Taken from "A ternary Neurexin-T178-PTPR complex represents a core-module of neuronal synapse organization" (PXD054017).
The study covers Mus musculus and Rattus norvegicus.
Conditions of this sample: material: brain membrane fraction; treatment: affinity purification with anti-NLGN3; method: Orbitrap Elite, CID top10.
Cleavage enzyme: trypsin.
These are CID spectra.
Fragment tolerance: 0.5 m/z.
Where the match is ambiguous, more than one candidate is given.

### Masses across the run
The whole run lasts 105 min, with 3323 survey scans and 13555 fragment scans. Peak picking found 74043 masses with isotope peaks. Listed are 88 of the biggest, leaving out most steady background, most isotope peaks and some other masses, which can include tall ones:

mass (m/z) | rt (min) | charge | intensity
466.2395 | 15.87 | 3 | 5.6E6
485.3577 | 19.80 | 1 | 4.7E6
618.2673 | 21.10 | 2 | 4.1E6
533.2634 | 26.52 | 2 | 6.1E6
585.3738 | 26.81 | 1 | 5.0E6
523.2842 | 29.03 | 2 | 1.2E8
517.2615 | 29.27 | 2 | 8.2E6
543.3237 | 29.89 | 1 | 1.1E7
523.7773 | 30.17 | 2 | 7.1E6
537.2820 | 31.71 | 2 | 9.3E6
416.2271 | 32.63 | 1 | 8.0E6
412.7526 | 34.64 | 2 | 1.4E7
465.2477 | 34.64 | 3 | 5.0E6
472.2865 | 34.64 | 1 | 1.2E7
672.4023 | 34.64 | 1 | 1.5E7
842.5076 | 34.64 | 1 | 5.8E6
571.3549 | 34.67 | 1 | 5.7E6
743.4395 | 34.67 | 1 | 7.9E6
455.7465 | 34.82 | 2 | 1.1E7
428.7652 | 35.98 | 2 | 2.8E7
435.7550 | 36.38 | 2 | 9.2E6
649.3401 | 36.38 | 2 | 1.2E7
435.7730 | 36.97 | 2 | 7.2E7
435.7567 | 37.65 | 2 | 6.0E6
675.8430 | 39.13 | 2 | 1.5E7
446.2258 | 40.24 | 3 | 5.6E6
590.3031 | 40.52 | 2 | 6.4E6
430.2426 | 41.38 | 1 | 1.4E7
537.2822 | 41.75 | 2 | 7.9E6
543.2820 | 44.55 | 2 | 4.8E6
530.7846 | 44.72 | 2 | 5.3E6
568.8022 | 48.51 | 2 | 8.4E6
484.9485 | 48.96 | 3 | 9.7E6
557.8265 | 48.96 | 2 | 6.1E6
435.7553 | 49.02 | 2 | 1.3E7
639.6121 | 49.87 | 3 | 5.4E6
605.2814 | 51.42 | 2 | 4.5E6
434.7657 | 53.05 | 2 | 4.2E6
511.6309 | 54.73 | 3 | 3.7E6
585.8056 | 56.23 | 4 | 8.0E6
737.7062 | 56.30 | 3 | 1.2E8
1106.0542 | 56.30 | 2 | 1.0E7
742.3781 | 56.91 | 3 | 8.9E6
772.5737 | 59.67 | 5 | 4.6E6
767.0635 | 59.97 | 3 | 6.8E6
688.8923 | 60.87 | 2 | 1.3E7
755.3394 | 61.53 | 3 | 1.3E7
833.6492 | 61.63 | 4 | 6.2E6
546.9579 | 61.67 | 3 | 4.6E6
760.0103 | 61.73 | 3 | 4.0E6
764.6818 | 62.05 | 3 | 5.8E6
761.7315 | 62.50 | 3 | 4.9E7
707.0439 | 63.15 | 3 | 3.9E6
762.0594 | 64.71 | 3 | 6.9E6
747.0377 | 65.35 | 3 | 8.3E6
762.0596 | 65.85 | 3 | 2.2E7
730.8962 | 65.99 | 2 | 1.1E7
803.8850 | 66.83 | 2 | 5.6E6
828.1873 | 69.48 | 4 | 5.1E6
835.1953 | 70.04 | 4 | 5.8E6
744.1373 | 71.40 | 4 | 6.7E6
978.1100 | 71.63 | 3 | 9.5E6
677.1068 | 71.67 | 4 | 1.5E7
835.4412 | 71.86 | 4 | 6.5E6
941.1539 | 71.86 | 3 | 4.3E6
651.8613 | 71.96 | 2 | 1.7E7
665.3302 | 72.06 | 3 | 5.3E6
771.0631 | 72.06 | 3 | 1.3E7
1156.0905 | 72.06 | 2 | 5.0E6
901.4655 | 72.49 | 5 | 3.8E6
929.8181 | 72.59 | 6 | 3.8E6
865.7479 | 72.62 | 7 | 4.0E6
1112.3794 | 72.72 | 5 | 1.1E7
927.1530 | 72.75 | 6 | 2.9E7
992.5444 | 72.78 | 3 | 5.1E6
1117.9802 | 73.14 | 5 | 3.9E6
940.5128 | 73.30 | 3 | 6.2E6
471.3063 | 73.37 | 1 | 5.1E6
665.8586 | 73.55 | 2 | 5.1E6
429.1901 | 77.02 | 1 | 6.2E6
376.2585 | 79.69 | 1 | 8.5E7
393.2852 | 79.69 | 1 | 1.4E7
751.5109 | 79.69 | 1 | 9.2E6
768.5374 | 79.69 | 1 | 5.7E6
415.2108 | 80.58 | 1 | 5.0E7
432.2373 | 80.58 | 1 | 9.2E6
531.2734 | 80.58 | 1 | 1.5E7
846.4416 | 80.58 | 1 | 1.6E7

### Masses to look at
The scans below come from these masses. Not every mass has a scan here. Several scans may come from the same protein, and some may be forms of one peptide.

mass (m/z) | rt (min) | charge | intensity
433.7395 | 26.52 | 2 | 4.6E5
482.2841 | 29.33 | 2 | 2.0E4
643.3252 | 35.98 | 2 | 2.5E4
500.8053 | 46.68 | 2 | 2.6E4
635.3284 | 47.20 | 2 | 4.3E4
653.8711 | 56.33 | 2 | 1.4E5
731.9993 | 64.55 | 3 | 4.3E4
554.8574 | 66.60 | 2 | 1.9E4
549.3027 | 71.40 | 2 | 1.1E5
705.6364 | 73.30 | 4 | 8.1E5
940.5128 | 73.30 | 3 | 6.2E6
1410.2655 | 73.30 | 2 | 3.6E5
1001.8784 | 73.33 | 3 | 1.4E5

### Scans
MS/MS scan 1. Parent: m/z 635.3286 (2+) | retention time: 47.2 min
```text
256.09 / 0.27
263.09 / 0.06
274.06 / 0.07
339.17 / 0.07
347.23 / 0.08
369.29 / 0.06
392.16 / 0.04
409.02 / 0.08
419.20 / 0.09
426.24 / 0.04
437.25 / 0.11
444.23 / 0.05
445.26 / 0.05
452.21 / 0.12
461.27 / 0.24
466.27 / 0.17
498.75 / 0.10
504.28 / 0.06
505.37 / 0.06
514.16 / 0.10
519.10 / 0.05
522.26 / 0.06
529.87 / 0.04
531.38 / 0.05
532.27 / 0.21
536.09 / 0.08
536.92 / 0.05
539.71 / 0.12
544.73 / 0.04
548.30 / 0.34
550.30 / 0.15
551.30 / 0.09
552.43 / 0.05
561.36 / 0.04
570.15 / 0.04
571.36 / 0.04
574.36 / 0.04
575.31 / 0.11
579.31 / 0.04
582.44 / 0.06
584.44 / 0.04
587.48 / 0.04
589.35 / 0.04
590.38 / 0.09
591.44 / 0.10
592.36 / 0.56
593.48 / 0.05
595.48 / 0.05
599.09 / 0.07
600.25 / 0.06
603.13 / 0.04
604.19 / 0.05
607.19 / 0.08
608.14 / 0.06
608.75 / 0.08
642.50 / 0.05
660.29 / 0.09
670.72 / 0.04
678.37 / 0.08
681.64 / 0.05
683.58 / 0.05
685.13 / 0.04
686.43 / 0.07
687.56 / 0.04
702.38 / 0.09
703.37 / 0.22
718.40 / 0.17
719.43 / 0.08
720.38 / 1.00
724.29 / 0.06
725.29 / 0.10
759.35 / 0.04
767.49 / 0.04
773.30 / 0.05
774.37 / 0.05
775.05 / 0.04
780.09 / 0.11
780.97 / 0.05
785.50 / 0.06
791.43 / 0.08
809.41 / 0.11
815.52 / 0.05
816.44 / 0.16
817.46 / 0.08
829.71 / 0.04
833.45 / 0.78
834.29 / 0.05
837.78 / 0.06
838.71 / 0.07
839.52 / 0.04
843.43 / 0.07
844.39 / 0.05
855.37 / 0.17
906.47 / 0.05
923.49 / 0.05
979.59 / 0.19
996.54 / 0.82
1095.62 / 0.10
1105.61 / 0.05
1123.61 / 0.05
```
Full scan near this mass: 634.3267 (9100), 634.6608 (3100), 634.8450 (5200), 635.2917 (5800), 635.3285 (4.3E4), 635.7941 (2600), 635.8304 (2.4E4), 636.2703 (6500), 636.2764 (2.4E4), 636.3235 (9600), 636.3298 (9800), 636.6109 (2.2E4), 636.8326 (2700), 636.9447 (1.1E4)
Ranked matches:
#1 SSVYLQMNSLK, probability 0.99
Fragment annotation: 256.09 (b3-H2O) | 274.06 (b3) | 347.23 (y3) | 419.20 (b4-H2O) | 437.25 (b4) | 444.23 (y4-NH3) | 461.27 (y4) | 498.75 (y8 2+) | 532.27 (b5-H2O) | 548.30 (y9 2+) | 550.30 (b5) | 574.36 (y5-H2O) | 575.31 (y5-NH3) | 592.36 (y5) | 593.48 (y5 13C) | 660.29 (b6-H2O) | 678.37 (b6) | 702.38 (y6-H2O) | 703.37 (y6-NH3) | 720.38 (y6) | 791.43 (b7-H2O) | 809.41 (b7) | 815.52 (y7-H2O) | 816.44 (y7-NH3) | 817.46 (y7-NH3 13C) | 833.45 (y7) | 834.29 (y7 13C) | 906.47 (b8-NH3) | 923.49 (b8) | 979.59 (y8-NH3) | 996.54 (y8) | 1095.62 (y9) | 1105.61 (b10-H2O) | 1123.61 (b10)

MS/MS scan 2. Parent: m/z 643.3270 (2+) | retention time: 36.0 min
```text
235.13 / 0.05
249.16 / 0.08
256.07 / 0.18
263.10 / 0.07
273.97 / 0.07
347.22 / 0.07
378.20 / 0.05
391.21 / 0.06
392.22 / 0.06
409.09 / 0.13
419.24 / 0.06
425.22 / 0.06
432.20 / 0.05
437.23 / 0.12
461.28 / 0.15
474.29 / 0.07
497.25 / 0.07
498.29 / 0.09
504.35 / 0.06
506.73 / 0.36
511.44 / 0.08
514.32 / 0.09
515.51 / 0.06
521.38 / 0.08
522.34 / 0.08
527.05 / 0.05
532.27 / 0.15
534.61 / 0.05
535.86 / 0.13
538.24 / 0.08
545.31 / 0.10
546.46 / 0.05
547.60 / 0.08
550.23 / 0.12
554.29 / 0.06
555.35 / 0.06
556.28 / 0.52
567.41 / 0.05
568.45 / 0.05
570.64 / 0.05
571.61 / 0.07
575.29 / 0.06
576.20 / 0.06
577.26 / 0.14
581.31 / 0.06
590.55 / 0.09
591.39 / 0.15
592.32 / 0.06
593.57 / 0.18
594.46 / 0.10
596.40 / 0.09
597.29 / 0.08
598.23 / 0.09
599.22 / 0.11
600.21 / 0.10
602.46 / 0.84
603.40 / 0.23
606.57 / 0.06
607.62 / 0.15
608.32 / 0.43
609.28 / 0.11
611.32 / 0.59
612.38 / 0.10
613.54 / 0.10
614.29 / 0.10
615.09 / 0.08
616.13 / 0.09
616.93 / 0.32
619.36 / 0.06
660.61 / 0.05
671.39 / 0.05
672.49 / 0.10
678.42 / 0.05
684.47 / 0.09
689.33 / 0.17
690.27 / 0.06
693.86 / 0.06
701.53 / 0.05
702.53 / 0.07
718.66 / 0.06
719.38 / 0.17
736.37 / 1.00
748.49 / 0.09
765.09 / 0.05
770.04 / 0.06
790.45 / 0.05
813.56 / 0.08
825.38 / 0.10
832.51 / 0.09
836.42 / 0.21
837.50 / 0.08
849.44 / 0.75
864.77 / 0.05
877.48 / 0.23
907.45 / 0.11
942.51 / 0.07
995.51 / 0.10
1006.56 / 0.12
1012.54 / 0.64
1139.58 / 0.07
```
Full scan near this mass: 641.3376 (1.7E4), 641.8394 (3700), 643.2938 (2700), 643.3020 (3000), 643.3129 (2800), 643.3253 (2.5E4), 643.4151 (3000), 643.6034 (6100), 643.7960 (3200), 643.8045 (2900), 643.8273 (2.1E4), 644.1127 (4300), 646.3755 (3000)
Relative to scan 1, the neutral mass is about 16.00 Da heavier. Shared peaks include scan 1's b4, b5, b6, y3 and y4. Moved by the same mass: that scan's b7 to 825.38, b10 to 1139.58, y5 to 608.32, y6 to 736.37, y7 to 849.44.
Ranked matches:
#1 SSVYLQM[+15.9949]NSLK, probability 0.99
Fragment annotation: 256.07 (b3-H2O) | 347.22 (y3) | 419.24 (b4-H2O) | 425.22 (y7 2+) | 437.23 (b4) | 461.28 (y4) | 506.73 (y8 2+) | 532.27 (b5-H2O) | 550.23 (b5) | 556.28 (y9 2+) | 608.32 (y5) | 609.28 (y5 13C) | 678.42 (b6) | 719.38 (y6-NH3) | 736.37 (y6) | 825.38 (b7) | 849.44 (y7) | 995.51 (y8-NH3) | 1012.54 (y8) | 1139.58 (b10)

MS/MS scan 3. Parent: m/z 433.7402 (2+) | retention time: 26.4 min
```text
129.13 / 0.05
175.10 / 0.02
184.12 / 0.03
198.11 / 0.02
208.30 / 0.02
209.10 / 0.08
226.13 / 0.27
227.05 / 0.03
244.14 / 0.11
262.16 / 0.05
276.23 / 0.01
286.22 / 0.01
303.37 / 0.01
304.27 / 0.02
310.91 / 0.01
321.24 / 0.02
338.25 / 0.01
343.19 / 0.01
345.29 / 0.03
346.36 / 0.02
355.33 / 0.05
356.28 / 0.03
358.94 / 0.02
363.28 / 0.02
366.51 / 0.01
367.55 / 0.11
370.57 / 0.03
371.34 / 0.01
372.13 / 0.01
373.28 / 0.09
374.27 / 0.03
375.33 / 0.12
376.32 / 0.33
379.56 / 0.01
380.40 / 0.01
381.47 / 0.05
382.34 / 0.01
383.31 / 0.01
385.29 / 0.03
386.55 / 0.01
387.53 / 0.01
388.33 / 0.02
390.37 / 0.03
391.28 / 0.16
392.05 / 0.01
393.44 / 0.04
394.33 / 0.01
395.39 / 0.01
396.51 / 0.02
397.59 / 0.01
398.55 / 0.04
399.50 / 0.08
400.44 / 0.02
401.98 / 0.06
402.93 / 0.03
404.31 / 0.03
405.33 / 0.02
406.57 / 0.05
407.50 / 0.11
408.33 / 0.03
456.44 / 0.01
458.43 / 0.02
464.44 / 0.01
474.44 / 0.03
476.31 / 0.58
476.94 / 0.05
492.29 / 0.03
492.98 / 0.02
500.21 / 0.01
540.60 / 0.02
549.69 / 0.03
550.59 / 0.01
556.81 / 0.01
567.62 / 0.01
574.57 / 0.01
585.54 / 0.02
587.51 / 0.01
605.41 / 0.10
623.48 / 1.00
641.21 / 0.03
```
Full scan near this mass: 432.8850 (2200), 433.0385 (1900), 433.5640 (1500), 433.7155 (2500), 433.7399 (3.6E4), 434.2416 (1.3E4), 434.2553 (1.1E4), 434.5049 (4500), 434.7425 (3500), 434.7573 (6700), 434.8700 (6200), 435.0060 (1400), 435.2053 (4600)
Ranked matches:
#1 DKFTISR, probability 0.90
Fragment annotation: 226.13 (b2-H2O) | 244.14 (b2) | 262.16 (y2) | 367.55 (y6-H2O 2+) | 373.28 (b3-H2O) | 375.33 (y3) | 376.32 (y6 2+) | 391.28 (b3) | 476.31 (y4) | 492.29 (b4) | 605.41 (b5) | 623.48 (y5)

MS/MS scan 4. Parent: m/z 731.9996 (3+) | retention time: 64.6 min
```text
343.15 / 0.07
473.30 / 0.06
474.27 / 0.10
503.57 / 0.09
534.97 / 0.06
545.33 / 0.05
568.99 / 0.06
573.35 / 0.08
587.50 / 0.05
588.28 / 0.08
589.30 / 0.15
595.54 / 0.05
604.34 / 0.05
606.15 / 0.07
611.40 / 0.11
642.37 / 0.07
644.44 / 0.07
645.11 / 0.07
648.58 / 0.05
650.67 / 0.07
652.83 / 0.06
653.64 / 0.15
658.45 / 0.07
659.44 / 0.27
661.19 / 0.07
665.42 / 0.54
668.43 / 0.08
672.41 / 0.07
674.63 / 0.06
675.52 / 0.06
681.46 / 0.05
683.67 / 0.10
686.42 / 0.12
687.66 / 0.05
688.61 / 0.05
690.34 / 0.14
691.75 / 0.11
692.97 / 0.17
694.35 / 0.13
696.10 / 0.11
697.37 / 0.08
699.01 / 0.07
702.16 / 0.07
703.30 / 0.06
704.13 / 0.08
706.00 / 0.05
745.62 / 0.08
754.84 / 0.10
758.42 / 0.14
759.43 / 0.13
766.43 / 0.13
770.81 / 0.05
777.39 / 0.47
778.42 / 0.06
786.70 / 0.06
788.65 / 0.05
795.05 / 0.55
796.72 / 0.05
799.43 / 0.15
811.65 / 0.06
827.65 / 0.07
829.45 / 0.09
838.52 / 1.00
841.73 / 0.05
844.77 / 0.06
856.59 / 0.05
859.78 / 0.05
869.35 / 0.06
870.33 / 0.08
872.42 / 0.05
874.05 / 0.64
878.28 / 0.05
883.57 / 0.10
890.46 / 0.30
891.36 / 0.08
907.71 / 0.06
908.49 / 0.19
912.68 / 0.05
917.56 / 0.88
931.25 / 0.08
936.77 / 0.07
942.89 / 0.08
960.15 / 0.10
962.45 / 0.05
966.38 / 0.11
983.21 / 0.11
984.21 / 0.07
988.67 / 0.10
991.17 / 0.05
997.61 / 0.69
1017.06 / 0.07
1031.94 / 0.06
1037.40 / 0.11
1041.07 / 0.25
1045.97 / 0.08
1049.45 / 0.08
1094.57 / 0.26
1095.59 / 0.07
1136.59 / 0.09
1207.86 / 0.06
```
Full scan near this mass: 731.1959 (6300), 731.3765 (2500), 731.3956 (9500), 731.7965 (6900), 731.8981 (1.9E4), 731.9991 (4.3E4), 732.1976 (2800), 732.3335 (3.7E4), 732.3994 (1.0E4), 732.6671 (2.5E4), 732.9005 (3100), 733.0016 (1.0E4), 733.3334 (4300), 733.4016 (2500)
Ranked matches:
#1 LSC[+57.0215]SASGFTFSSYGMHWIR, probability 0.99
Fragment annotation: 343.15 (b3-H2O) | 474.27 (y3) | 588.28 (b6-H2O) | 611.40 (y4) | 642.37 (y10 2+) | 665.42 (y17 3+) | 692.97 (y11 2+) | 766.43 (y12 2+) | 795.05 (y13 2+) | 799.43 (y6) | 838.52 (y14 2+) | 874.05 (y15 2+) | 917.56 (y16 2+) | 962.45 (y7) | 988.67 (y17-H2O 2+) | 997.61 (y17 2+) | 1041.07 (y18 2+) | 1049.45 (y8) | 1136.59 (y9)

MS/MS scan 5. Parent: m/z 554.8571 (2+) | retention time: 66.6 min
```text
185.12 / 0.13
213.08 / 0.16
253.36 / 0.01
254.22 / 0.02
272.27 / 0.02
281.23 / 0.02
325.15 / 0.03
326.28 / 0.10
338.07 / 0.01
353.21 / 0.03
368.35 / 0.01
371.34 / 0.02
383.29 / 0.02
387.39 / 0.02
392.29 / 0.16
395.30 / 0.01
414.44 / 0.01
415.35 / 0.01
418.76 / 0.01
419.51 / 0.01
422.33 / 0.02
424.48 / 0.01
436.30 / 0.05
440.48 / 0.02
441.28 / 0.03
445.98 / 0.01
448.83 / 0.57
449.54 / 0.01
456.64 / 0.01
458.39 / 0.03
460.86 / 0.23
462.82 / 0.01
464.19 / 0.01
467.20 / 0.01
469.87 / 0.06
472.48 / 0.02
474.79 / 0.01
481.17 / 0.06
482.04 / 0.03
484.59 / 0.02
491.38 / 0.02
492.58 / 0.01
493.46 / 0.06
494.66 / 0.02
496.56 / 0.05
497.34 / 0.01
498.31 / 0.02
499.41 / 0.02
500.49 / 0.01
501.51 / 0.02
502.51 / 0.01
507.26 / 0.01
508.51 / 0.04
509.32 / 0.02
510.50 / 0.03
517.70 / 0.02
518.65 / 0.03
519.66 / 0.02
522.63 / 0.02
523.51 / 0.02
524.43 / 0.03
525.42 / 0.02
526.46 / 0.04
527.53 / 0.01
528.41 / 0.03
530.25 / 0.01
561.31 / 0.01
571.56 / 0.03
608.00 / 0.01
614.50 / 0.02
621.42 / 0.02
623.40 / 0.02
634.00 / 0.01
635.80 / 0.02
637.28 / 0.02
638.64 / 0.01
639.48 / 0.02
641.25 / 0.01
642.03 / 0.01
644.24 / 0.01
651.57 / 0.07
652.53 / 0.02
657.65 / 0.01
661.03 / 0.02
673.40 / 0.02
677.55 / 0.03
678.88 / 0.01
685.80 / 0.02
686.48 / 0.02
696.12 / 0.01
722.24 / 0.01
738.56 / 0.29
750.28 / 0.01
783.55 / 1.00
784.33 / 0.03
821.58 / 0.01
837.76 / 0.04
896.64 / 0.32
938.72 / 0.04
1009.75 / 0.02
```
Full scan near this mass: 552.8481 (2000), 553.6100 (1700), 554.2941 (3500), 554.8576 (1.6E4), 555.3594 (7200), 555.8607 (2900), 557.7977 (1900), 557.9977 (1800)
Ranked matches:
#1 VILPDLAVLR, probability 0.99
Fragment annotation: 185.12 (a2) | 213.08 (b2) | 326.28 (b3) | 392.29 (y7 2+) | 441.28 (y4-NH3) | 448.83 (y8 2+) | 458.39 (y4) | 510.50 (a5) | 571.56 (y5) | 651.57 (b6) | 652.53 (b6 13C) | 686.48 (y6) | 783.55 (y7) | 896.64 (y8)

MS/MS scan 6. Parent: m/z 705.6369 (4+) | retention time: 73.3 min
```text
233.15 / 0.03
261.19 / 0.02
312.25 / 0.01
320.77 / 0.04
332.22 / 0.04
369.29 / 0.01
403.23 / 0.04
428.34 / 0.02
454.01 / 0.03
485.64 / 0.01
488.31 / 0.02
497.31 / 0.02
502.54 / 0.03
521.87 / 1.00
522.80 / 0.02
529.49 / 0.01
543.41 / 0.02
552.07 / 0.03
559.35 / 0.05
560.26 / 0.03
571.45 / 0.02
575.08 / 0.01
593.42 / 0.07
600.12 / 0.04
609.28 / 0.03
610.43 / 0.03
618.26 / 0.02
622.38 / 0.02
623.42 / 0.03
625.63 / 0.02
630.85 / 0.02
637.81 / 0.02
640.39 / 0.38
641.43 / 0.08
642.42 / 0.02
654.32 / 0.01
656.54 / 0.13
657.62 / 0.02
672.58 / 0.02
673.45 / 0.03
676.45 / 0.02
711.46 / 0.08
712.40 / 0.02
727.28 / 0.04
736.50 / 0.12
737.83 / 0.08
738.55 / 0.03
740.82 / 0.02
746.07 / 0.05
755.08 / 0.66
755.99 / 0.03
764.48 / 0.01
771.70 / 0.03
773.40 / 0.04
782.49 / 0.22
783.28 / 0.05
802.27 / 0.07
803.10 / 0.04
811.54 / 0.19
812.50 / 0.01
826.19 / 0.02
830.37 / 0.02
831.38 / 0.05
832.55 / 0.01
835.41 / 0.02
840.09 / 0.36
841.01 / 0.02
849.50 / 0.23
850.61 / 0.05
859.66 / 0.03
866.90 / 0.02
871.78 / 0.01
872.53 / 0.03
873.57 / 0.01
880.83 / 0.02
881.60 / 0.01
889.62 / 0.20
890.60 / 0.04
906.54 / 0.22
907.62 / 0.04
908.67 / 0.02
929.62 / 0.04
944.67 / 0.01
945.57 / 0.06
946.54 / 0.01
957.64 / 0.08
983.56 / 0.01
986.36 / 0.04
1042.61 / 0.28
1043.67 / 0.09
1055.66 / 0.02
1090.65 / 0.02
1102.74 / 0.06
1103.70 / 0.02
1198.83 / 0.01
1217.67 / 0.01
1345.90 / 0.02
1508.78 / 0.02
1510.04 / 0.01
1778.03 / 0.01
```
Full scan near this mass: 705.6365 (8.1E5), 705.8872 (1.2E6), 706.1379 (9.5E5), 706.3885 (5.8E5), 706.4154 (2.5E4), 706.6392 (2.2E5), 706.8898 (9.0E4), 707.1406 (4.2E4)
Ranked matches:
#1 VPLPSEILGPVDQYLGVPYAAPPIGEK, probability 0.99
Fragment annotation: 320.77 (y6 2+) | 521.87 (y10 2+) | 543.41 (y5) | 571.45 (y11 2+) | 640.39 (y6) | 641.43 (y6 13C) | 656.54 (y13 2+) | 673.45 (b13 2+) | 711.46 (y7) | 712.40 (y7 13C) | 736.50 (b7) | 737.83 (y14 2+) | 746.07 (b14-H2O 2+) | 755.08 (b14 2+) | 782.49 (y8) | 811.54 (b15 2+) | 840.09 (b16 2+) | 849.50 (b8) | 850.61 (b8 13C) | 859.66 (y16 2+) | 889.62 (b17 2+) | 906.54 (b9) | 907.62 (b9 13C) | 945.57 (y9) | 946.54 (y9 13C) | 957.64 (y18 2+) | 986.36 (y19 2+) | 1042.61 (y10) | 1043.67 (y10 13C) | 1102.74 (b11) | 1103.70 (b11 13C) | 1345.90 (b13) | 1508.78 (b14) | 1778.03 (b17)

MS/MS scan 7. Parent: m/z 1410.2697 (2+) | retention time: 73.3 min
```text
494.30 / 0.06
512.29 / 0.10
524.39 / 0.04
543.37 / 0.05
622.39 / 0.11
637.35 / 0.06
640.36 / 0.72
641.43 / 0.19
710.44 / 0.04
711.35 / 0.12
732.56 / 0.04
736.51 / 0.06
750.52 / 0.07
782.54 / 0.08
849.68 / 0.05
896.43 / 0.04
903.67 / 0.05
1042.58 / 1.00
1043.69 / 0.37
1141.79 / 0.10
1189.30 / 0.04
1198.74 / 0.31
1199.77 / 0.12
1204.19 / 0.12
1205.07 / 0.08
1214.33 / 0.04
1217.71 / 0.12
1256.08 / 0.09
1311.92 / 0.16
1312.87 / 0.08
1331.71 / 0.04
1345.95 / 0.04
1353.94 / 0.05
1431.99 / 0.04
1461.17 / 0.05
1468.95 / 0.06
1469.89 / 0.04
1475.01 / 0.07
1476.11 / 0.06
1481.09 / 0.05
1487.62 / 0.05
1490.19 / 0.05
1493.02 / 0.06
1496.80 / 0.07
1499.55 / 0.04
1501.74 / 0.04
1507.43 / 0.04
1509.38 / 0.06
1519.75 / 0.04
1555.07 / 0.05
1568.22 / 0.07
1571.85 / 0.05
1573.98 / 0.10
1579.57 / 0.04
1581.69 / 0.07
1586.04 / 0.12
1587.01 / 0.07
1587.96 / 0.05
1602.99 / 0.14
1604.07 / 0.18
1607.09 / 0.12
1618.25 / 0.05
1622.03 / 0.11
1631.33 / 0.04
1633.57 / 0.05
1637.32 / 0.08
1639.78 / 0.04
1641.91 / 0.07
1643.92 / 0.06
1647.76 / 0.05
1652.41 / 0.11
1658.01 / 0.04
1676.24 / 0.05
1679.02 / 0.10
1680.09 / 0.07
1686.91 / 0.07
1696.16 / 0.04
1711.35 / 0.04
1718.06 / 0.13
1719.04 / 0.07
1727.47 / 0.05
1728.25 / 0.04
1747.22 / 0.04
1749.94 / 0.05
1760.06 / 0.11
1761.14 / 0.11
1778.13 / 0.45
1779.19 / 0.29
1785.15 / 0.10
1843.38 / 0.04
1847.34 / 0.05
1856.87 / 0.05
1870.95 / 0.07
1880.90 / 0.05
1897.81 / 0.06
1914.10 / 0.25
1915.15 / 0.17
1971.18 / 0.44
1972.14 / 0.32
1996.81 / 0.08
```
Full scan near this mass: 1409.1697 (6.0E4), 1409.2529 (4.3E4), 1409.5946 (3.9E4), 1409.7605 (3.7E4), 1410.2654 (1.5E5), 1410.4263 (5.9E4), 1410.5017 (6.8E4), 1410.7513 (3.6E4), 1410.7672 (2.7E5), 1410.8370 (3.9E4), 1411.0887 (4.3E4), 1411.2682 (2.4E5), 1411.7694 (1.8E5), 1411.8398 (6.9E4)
Same neutral mass as scan 6, in a different charge state and at about the same time. Shared peaks include that scan's b8, b13, b17, y5, y6, y7, y8 and y10.
Ranked matches:
#1 VPLPSEILGPVDQYLGVPYAAPPIGEK, probability 0.98
Fragment annotation: 494.30 (b5) | 543.37 (y5) | 622.39 (y6-H2O) | 640.36 (y6) | 641.43 (y6 13C) | 711.35 (y7) | 736.51 (b7) | 782.54 (y8) | 849.68 (b8) | 1042.58 (y10) | 1043.69 (y10 13C) | 1141.79 (y11) | 1198.74 (y12) | 1217.71 (b12) | 1256.08 (y24 2+) | 1311.92 (y13) | 1312.87 (y13 13C) | 1345.95 (b13) | 1475.01 (y14) | 1476.11 (y14 13C) | 1586.04 (y15-NH3) | 1587.01 (y15-NH3 13C) | 1602.99 (y15) | 1604.07 (b15-H2O) | 1622.03 (b15) | 1679.02 (b16) | 1680.09 (b16 13C) | 1718.06 (y16) | 1719.04 (y16 13C) | 1760.06 (b17-H2O) | 1778.13 (b17) | 1779.19 (b17 13C) | 1914.10 (y18) | 1915.15 (y18 13C) | 1971.18 (y19) | 1972.14 (y19 13C)

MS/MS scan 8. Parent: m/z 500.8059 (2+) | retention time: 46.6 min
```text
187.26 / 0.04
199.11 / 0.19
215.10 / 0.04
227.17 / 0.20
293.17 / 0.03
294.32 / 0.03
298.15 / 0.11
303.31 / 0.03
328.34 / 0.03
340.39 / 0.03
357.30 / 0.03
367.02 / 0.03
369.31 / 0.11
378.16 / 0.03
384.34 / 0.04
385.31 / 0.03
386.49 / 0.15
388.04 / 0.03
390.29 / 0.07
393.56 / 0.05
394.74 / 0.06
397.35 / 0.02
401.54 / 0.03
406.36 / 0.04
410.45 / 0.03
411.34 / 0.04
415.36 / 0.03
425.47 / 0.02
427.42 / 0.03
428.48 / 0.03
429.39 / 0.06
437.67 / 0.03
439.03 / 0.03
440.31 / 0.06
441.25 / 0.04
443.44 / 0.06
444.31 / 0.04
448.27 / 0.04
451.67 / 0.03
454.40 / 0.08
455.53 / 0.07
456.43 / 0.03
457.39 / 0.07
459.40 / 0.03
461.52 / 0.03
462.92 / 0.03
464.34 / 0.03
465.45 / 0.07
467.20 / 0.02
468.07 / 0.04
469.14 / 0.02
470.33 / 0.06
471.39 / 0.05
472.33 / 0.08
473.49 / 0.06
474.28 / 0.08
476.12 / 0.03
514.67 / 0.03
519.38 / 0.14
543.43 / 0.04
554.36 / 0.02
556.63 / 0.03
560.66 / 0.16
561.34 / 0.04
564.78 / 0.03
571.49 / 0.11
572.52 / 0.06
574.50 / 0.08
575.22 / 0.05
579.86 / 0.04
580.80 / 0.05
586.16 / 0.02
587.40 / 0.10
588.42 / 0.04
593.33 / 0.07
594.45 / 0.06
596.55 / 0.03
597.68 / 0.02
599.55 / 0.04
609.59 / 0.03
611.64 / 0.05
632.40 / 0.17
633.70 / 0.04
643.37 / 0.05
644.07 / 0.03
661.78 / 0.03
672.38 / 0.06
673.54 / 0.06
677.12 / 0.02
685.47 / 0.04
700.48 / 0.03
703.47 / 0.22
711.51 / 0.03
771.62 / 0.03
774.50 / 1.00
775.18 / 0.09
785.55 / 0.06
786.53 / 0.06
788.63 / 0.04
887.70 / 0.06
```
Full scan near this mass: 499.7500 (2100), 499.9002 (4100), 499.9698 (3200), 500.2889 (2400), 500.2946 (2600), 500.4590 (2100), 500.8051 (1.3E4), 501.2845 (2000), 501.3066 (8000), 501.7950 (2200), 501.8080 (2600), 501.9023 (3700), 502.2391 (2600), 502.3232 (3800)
Ranked matches:
#1 ILAALESVGK, probability 0.99
Fragment annotation: 199.11 (a2) | 227.17 (b2) | 298.15 (b3) | 303.31 (y3) | 369.31 (b4) | 390.29 (y4) | 464.34 (b5-H2O) | 519.38 (y5) | 632.40 (y6) | 685.47 (y7-H2O) | 703.47 (y7) | 774.50 (y8)

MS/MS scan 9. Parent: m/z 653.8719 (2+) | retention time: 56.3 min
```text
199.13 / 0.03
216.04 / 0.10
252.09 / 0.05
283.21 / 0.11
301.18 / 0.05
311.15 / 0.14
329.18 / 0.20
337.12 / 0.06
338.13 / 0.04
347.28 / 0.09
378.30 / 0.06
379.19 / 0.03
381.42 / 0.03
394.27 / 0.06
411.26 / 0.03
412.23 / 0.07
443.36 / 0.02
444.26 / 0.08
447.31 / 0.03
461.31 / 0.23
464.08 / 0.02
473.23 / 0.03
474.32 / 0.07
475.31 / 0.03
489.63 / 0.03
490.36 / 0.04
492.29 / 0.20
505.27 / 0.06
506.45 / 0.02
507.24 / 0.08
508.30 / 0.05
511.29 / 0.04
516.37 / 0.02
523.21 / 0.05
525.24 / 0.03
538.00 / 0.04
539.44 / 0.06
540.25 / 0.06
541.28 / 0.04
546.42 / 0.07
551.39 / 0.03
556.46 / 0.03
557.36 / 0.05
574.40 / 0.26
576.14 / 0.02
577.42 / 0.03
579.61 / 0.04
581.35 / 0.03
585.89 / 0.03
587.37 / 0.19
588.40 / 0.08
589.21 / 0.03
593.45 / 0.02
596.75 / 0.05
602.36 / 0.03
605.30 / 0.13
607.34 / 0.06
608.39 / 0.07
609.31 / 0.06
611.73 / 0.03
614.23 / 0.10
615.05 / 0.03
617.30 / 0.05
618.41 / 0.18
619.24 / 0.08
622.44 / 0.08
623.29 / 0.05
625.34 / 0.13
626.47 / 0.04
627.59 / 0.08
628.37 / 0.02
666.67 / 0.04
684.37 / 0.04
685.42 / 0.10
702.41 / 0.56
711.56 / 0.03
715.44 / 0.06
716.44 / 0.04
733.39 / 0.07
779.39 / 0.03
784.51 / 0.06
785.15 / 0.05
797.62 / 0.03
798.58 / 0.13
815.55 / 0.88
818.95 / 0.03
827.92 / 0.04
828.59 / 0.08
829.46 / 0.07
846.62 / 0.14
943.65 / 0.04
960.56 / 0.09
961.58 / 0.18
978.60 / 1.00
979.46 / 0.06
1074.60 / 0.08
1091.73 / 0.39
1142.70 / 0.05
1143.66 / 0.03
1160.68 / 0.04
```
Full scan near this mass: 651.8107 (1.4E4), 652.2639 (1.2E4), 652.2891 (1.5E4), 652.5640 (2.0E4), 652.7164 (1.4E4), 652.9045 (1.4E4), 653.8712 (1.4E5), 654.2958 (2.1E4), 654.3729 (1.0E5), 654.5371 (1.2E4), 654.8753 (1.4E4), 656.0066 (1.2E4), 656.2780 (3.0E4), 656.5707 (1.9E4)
Ranked matches:
#1 NTLYLQLNSLK, probability 0.99
Fragment annotation: 199.13 (b2-NH3) | 216.04 (b2) | 301.18 (a3) | 311.15 (b3-H2O) | 329.18 (b3) | 347.28 (y3) | 444.26 (y4-NH3) | 461.31 (y4) | 474.32 (b4-H2O) | 492.29 (b4) | 556.46 (y5-H2O) | 557.36 (y5-NH3) | 574.40 (y5) | 577.42 (a5) | 587.37 (b5-H2O) | 588.40 (b5-H2O 13C) | 605.30 (b5) | 685.42 (y6-NH3) | 702.41 (y6) | 715.44 (b6-H2O) | 733.39 (b6) | 797.62 (y7-H2O) | 798.58 (y7-NH3) | 815.55 (y7) | 828.59 (b7-H2O) | 846.62 (b7) | 960.56 (b8) | 961.58 (y8-NH3) | 978.60 (y8) | 979.46 (y8 13C) | 1074.60 (y9-NH3) | 1091.73 (y9) | 1142.70 (b10-H2O) | 1160.68 (b10)

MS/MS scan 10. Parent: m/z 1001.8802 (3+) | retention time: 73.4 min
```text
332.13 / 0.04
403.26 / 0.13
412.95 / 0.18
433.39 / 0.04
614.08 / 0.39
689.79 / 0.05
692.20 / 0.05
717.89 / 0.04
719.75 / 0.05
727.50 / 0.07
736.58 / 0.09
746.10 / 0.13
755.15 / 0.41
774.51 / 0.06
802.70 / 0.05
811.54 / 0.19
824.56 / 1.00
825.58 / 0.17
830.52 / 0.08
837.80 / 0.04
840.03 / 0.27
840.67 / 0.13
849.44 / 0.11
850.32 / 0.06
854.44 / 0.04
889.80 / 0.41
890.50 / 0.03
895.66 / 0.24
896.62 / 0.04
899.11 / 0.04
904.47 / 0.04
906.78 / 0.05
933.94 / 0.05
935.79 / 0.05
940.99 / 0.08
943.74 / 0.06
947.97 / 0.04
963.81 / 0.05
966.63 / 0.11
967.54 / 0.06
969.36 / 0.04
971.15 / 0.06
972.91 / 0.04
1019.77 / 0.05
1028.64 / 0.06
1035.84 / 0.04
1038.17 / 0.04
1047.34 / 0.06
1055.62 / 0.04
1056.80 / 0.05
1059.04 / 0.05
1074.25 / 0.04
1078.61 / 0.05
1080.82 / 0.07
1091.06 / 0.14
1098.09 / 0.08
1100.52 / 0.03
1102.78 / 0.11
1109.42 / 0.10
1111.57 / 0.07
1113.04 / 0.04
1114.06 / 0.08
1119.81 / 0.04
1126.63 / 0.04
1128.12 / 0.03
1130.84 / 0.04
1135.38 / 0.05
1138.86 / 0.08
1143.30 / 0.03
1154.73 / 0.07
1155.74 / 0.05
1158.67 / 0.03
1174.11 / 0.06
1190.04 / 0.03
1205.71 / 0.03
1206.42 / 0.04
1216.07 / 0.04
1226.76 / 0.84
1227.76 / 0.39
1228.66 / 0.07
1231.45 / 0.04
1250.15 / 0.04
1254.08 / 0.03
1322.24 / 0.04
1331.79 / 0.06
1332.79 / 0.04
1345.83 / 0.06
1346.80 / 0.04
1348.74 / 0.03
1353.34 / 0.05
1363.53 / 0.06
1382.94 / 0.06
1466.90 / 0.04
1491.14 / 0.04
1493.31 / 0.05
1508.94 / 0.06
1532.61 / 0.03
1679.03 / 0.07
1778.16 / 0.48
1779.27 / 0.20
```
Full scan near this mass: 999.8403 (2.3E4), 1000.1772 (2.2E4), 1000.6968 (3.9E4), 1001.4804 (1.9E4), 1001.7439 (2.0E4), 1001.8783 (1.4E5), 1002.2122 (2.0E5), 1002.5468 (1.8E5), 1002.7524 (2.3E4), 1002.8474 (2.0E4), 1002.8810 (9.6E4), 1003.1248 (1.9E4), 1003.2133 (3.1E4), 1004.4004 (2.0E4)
Ranked matches:
#1 VPLPSEILGPVDQYLGVPYAAPPIGEK[+27.9949]R, probability 0.40
#2 something else, probability 0.60
Fragment annotation: 412.95 (y7 2+) | 614.08 (y11 2+) | 727.50 (y6) | 736.58 (b7) | 746.10 (b14-H2O 2+) | 755.15 (b14 2+) | 811.54 (b15 2+) | 824.56 (y7) | 825.58 (y7 13C) | 840.03 (b16 2+) | 889.80 (b17 2+) | 895.66 (y8) | 896.62 (y8 13C) | 906.78 (b9) | 966.63 (y9) | 967.54 (y9 13C) | 1019.77 (b19 2+) | 1091.06 (b21 2+) | 1102.78 (b11) | 1226.76 (y11) | 1227.76 (y11 13C) | 1345.83 (b13) | 1346.80 (b13 13C) | 1382.94 (y13) | 1508.94 (b14) | 1679.03 (b16) | 1778.16 (b17) | 1779.27 (b17 13C)

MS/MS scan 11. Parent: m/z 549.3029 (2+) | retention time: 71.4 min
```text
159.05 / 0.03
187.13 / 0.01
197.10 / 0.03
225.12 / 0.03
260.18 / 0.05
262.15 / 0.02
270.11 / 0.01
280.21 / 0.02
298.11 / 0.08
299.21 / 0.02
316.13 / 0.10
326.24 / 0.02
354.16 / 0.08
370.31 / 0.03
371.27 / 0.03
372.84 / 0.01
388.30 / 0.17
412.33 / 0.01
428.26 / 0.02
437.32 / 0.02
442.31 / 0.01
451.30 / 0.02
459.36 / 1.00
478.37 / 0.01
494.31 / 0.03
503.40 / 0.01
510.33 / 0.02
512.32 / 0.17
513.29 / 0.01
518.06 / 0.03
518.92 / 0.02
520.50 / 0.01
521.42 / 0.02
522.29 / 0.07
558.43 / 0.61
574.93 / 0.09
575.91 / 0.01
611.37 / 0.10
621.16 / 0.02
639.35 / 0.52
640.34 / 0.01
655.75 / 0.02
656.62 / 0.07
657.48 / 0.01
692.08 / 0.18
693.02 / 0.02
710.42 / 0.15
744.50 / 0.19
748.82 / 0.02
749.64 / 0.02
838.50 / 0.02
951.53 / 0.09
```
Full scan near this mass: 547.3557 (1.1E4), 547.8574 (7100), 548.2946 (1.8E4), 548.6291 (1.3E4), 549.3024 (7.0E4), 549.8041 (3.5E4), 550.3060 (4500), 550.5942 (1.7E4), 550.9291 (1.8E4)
Ranked matches:
#1 [-17.0265]-QLEWVAQIK, probability 0.99
Fragment annotation: 159.05 (imm W) | 197.10 (a2) | 225.12 (b2) | 260.18 (y2) | 354.16 (b3) | 370.31 (y3-H2O) | 388.30 (y3) | 428.26 (y7-H2O 2+) | 459.36 (y4) | 512.32 (a4) | 522.29 (b4-H2O) | 558.43 (y5) | 611.37 (a5) | 639.35 (b5) | 640.34 (b5 13C) | 710.42 (b6) | 744.50 (y6) | 838.50 (b7) | 951.53 (b8)

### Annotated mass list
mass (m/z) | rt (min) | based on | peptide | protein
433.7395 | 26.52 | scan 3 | DKFTISR | -
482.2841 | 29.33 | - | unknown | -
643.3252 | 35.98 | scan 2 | SSVYLQM[+15.9949]NSLK | Ig-like domain-containing protein (A0ABK0LMD1)
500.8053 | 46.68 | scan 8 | ILAALESVGK | Plcb4
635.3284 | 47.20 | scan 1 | SSVYLQMNSLK | Ig-like domain-containing protein (A0ABK0LMD1)
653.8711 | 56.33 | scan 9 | NTLYLQLNSLK | Ig-like domain-containing protein (A0A8I6GL55)
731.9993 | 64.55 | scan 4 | LSC[+57.0215]SASGFTFSSYGMHWIR | Ig-like domain-containing protein (A0A8I6GL55)
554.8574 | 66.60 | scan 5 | VILPDLAVLR | Plcb4
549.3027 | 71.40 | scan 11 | [-17.0265]-QLEWVAQIK | Ig-like domain-containing protein (A0ABK0LMD1)
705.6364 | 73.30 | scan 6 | VPLPSEILGPVDQYLGVPYAAPPIGEK | Nlgn3
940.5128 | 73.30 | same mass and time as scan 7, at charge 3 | VPLPSEILGPVDQYLGVPYAAPPIGEK | Nlgn3
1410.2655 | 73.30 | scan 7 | VPLPSEILGPVDQYLGVPYAAPPIGEK | Nlgn3
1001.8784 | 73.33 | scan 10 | VPLPSEILGPVDQYLGVPYAAPPIGEK[+27.9949]R (only a guess) | Nlgn3, if the peptide is right

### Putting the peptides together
- Scans 1, 2 and 11: 2 peptides of Ig-like domain-containing protein (A0ABK0LMD1, Rattus norvegicus). These scans cover residues 51-59 and 86-96 of its 114 residues.
- Scans 4 and 9: 2 peptides of Ig-like domain-containing protein (ENSRNOG00000065406, A0A8I6GL55, Rattus norvegicus). These scans cover residues 20-38 and 76-86 of its 102 residues.
- Scans 5 and 8: 2 peptides of 1-phosphatidylinositol 4,5-bisphosphate phosphodiesterase beta-4 (Plcb4, Q9QW07, Rattus norvegicus). These scans cover residues 79-88 and 762-771 of its 1175 residues.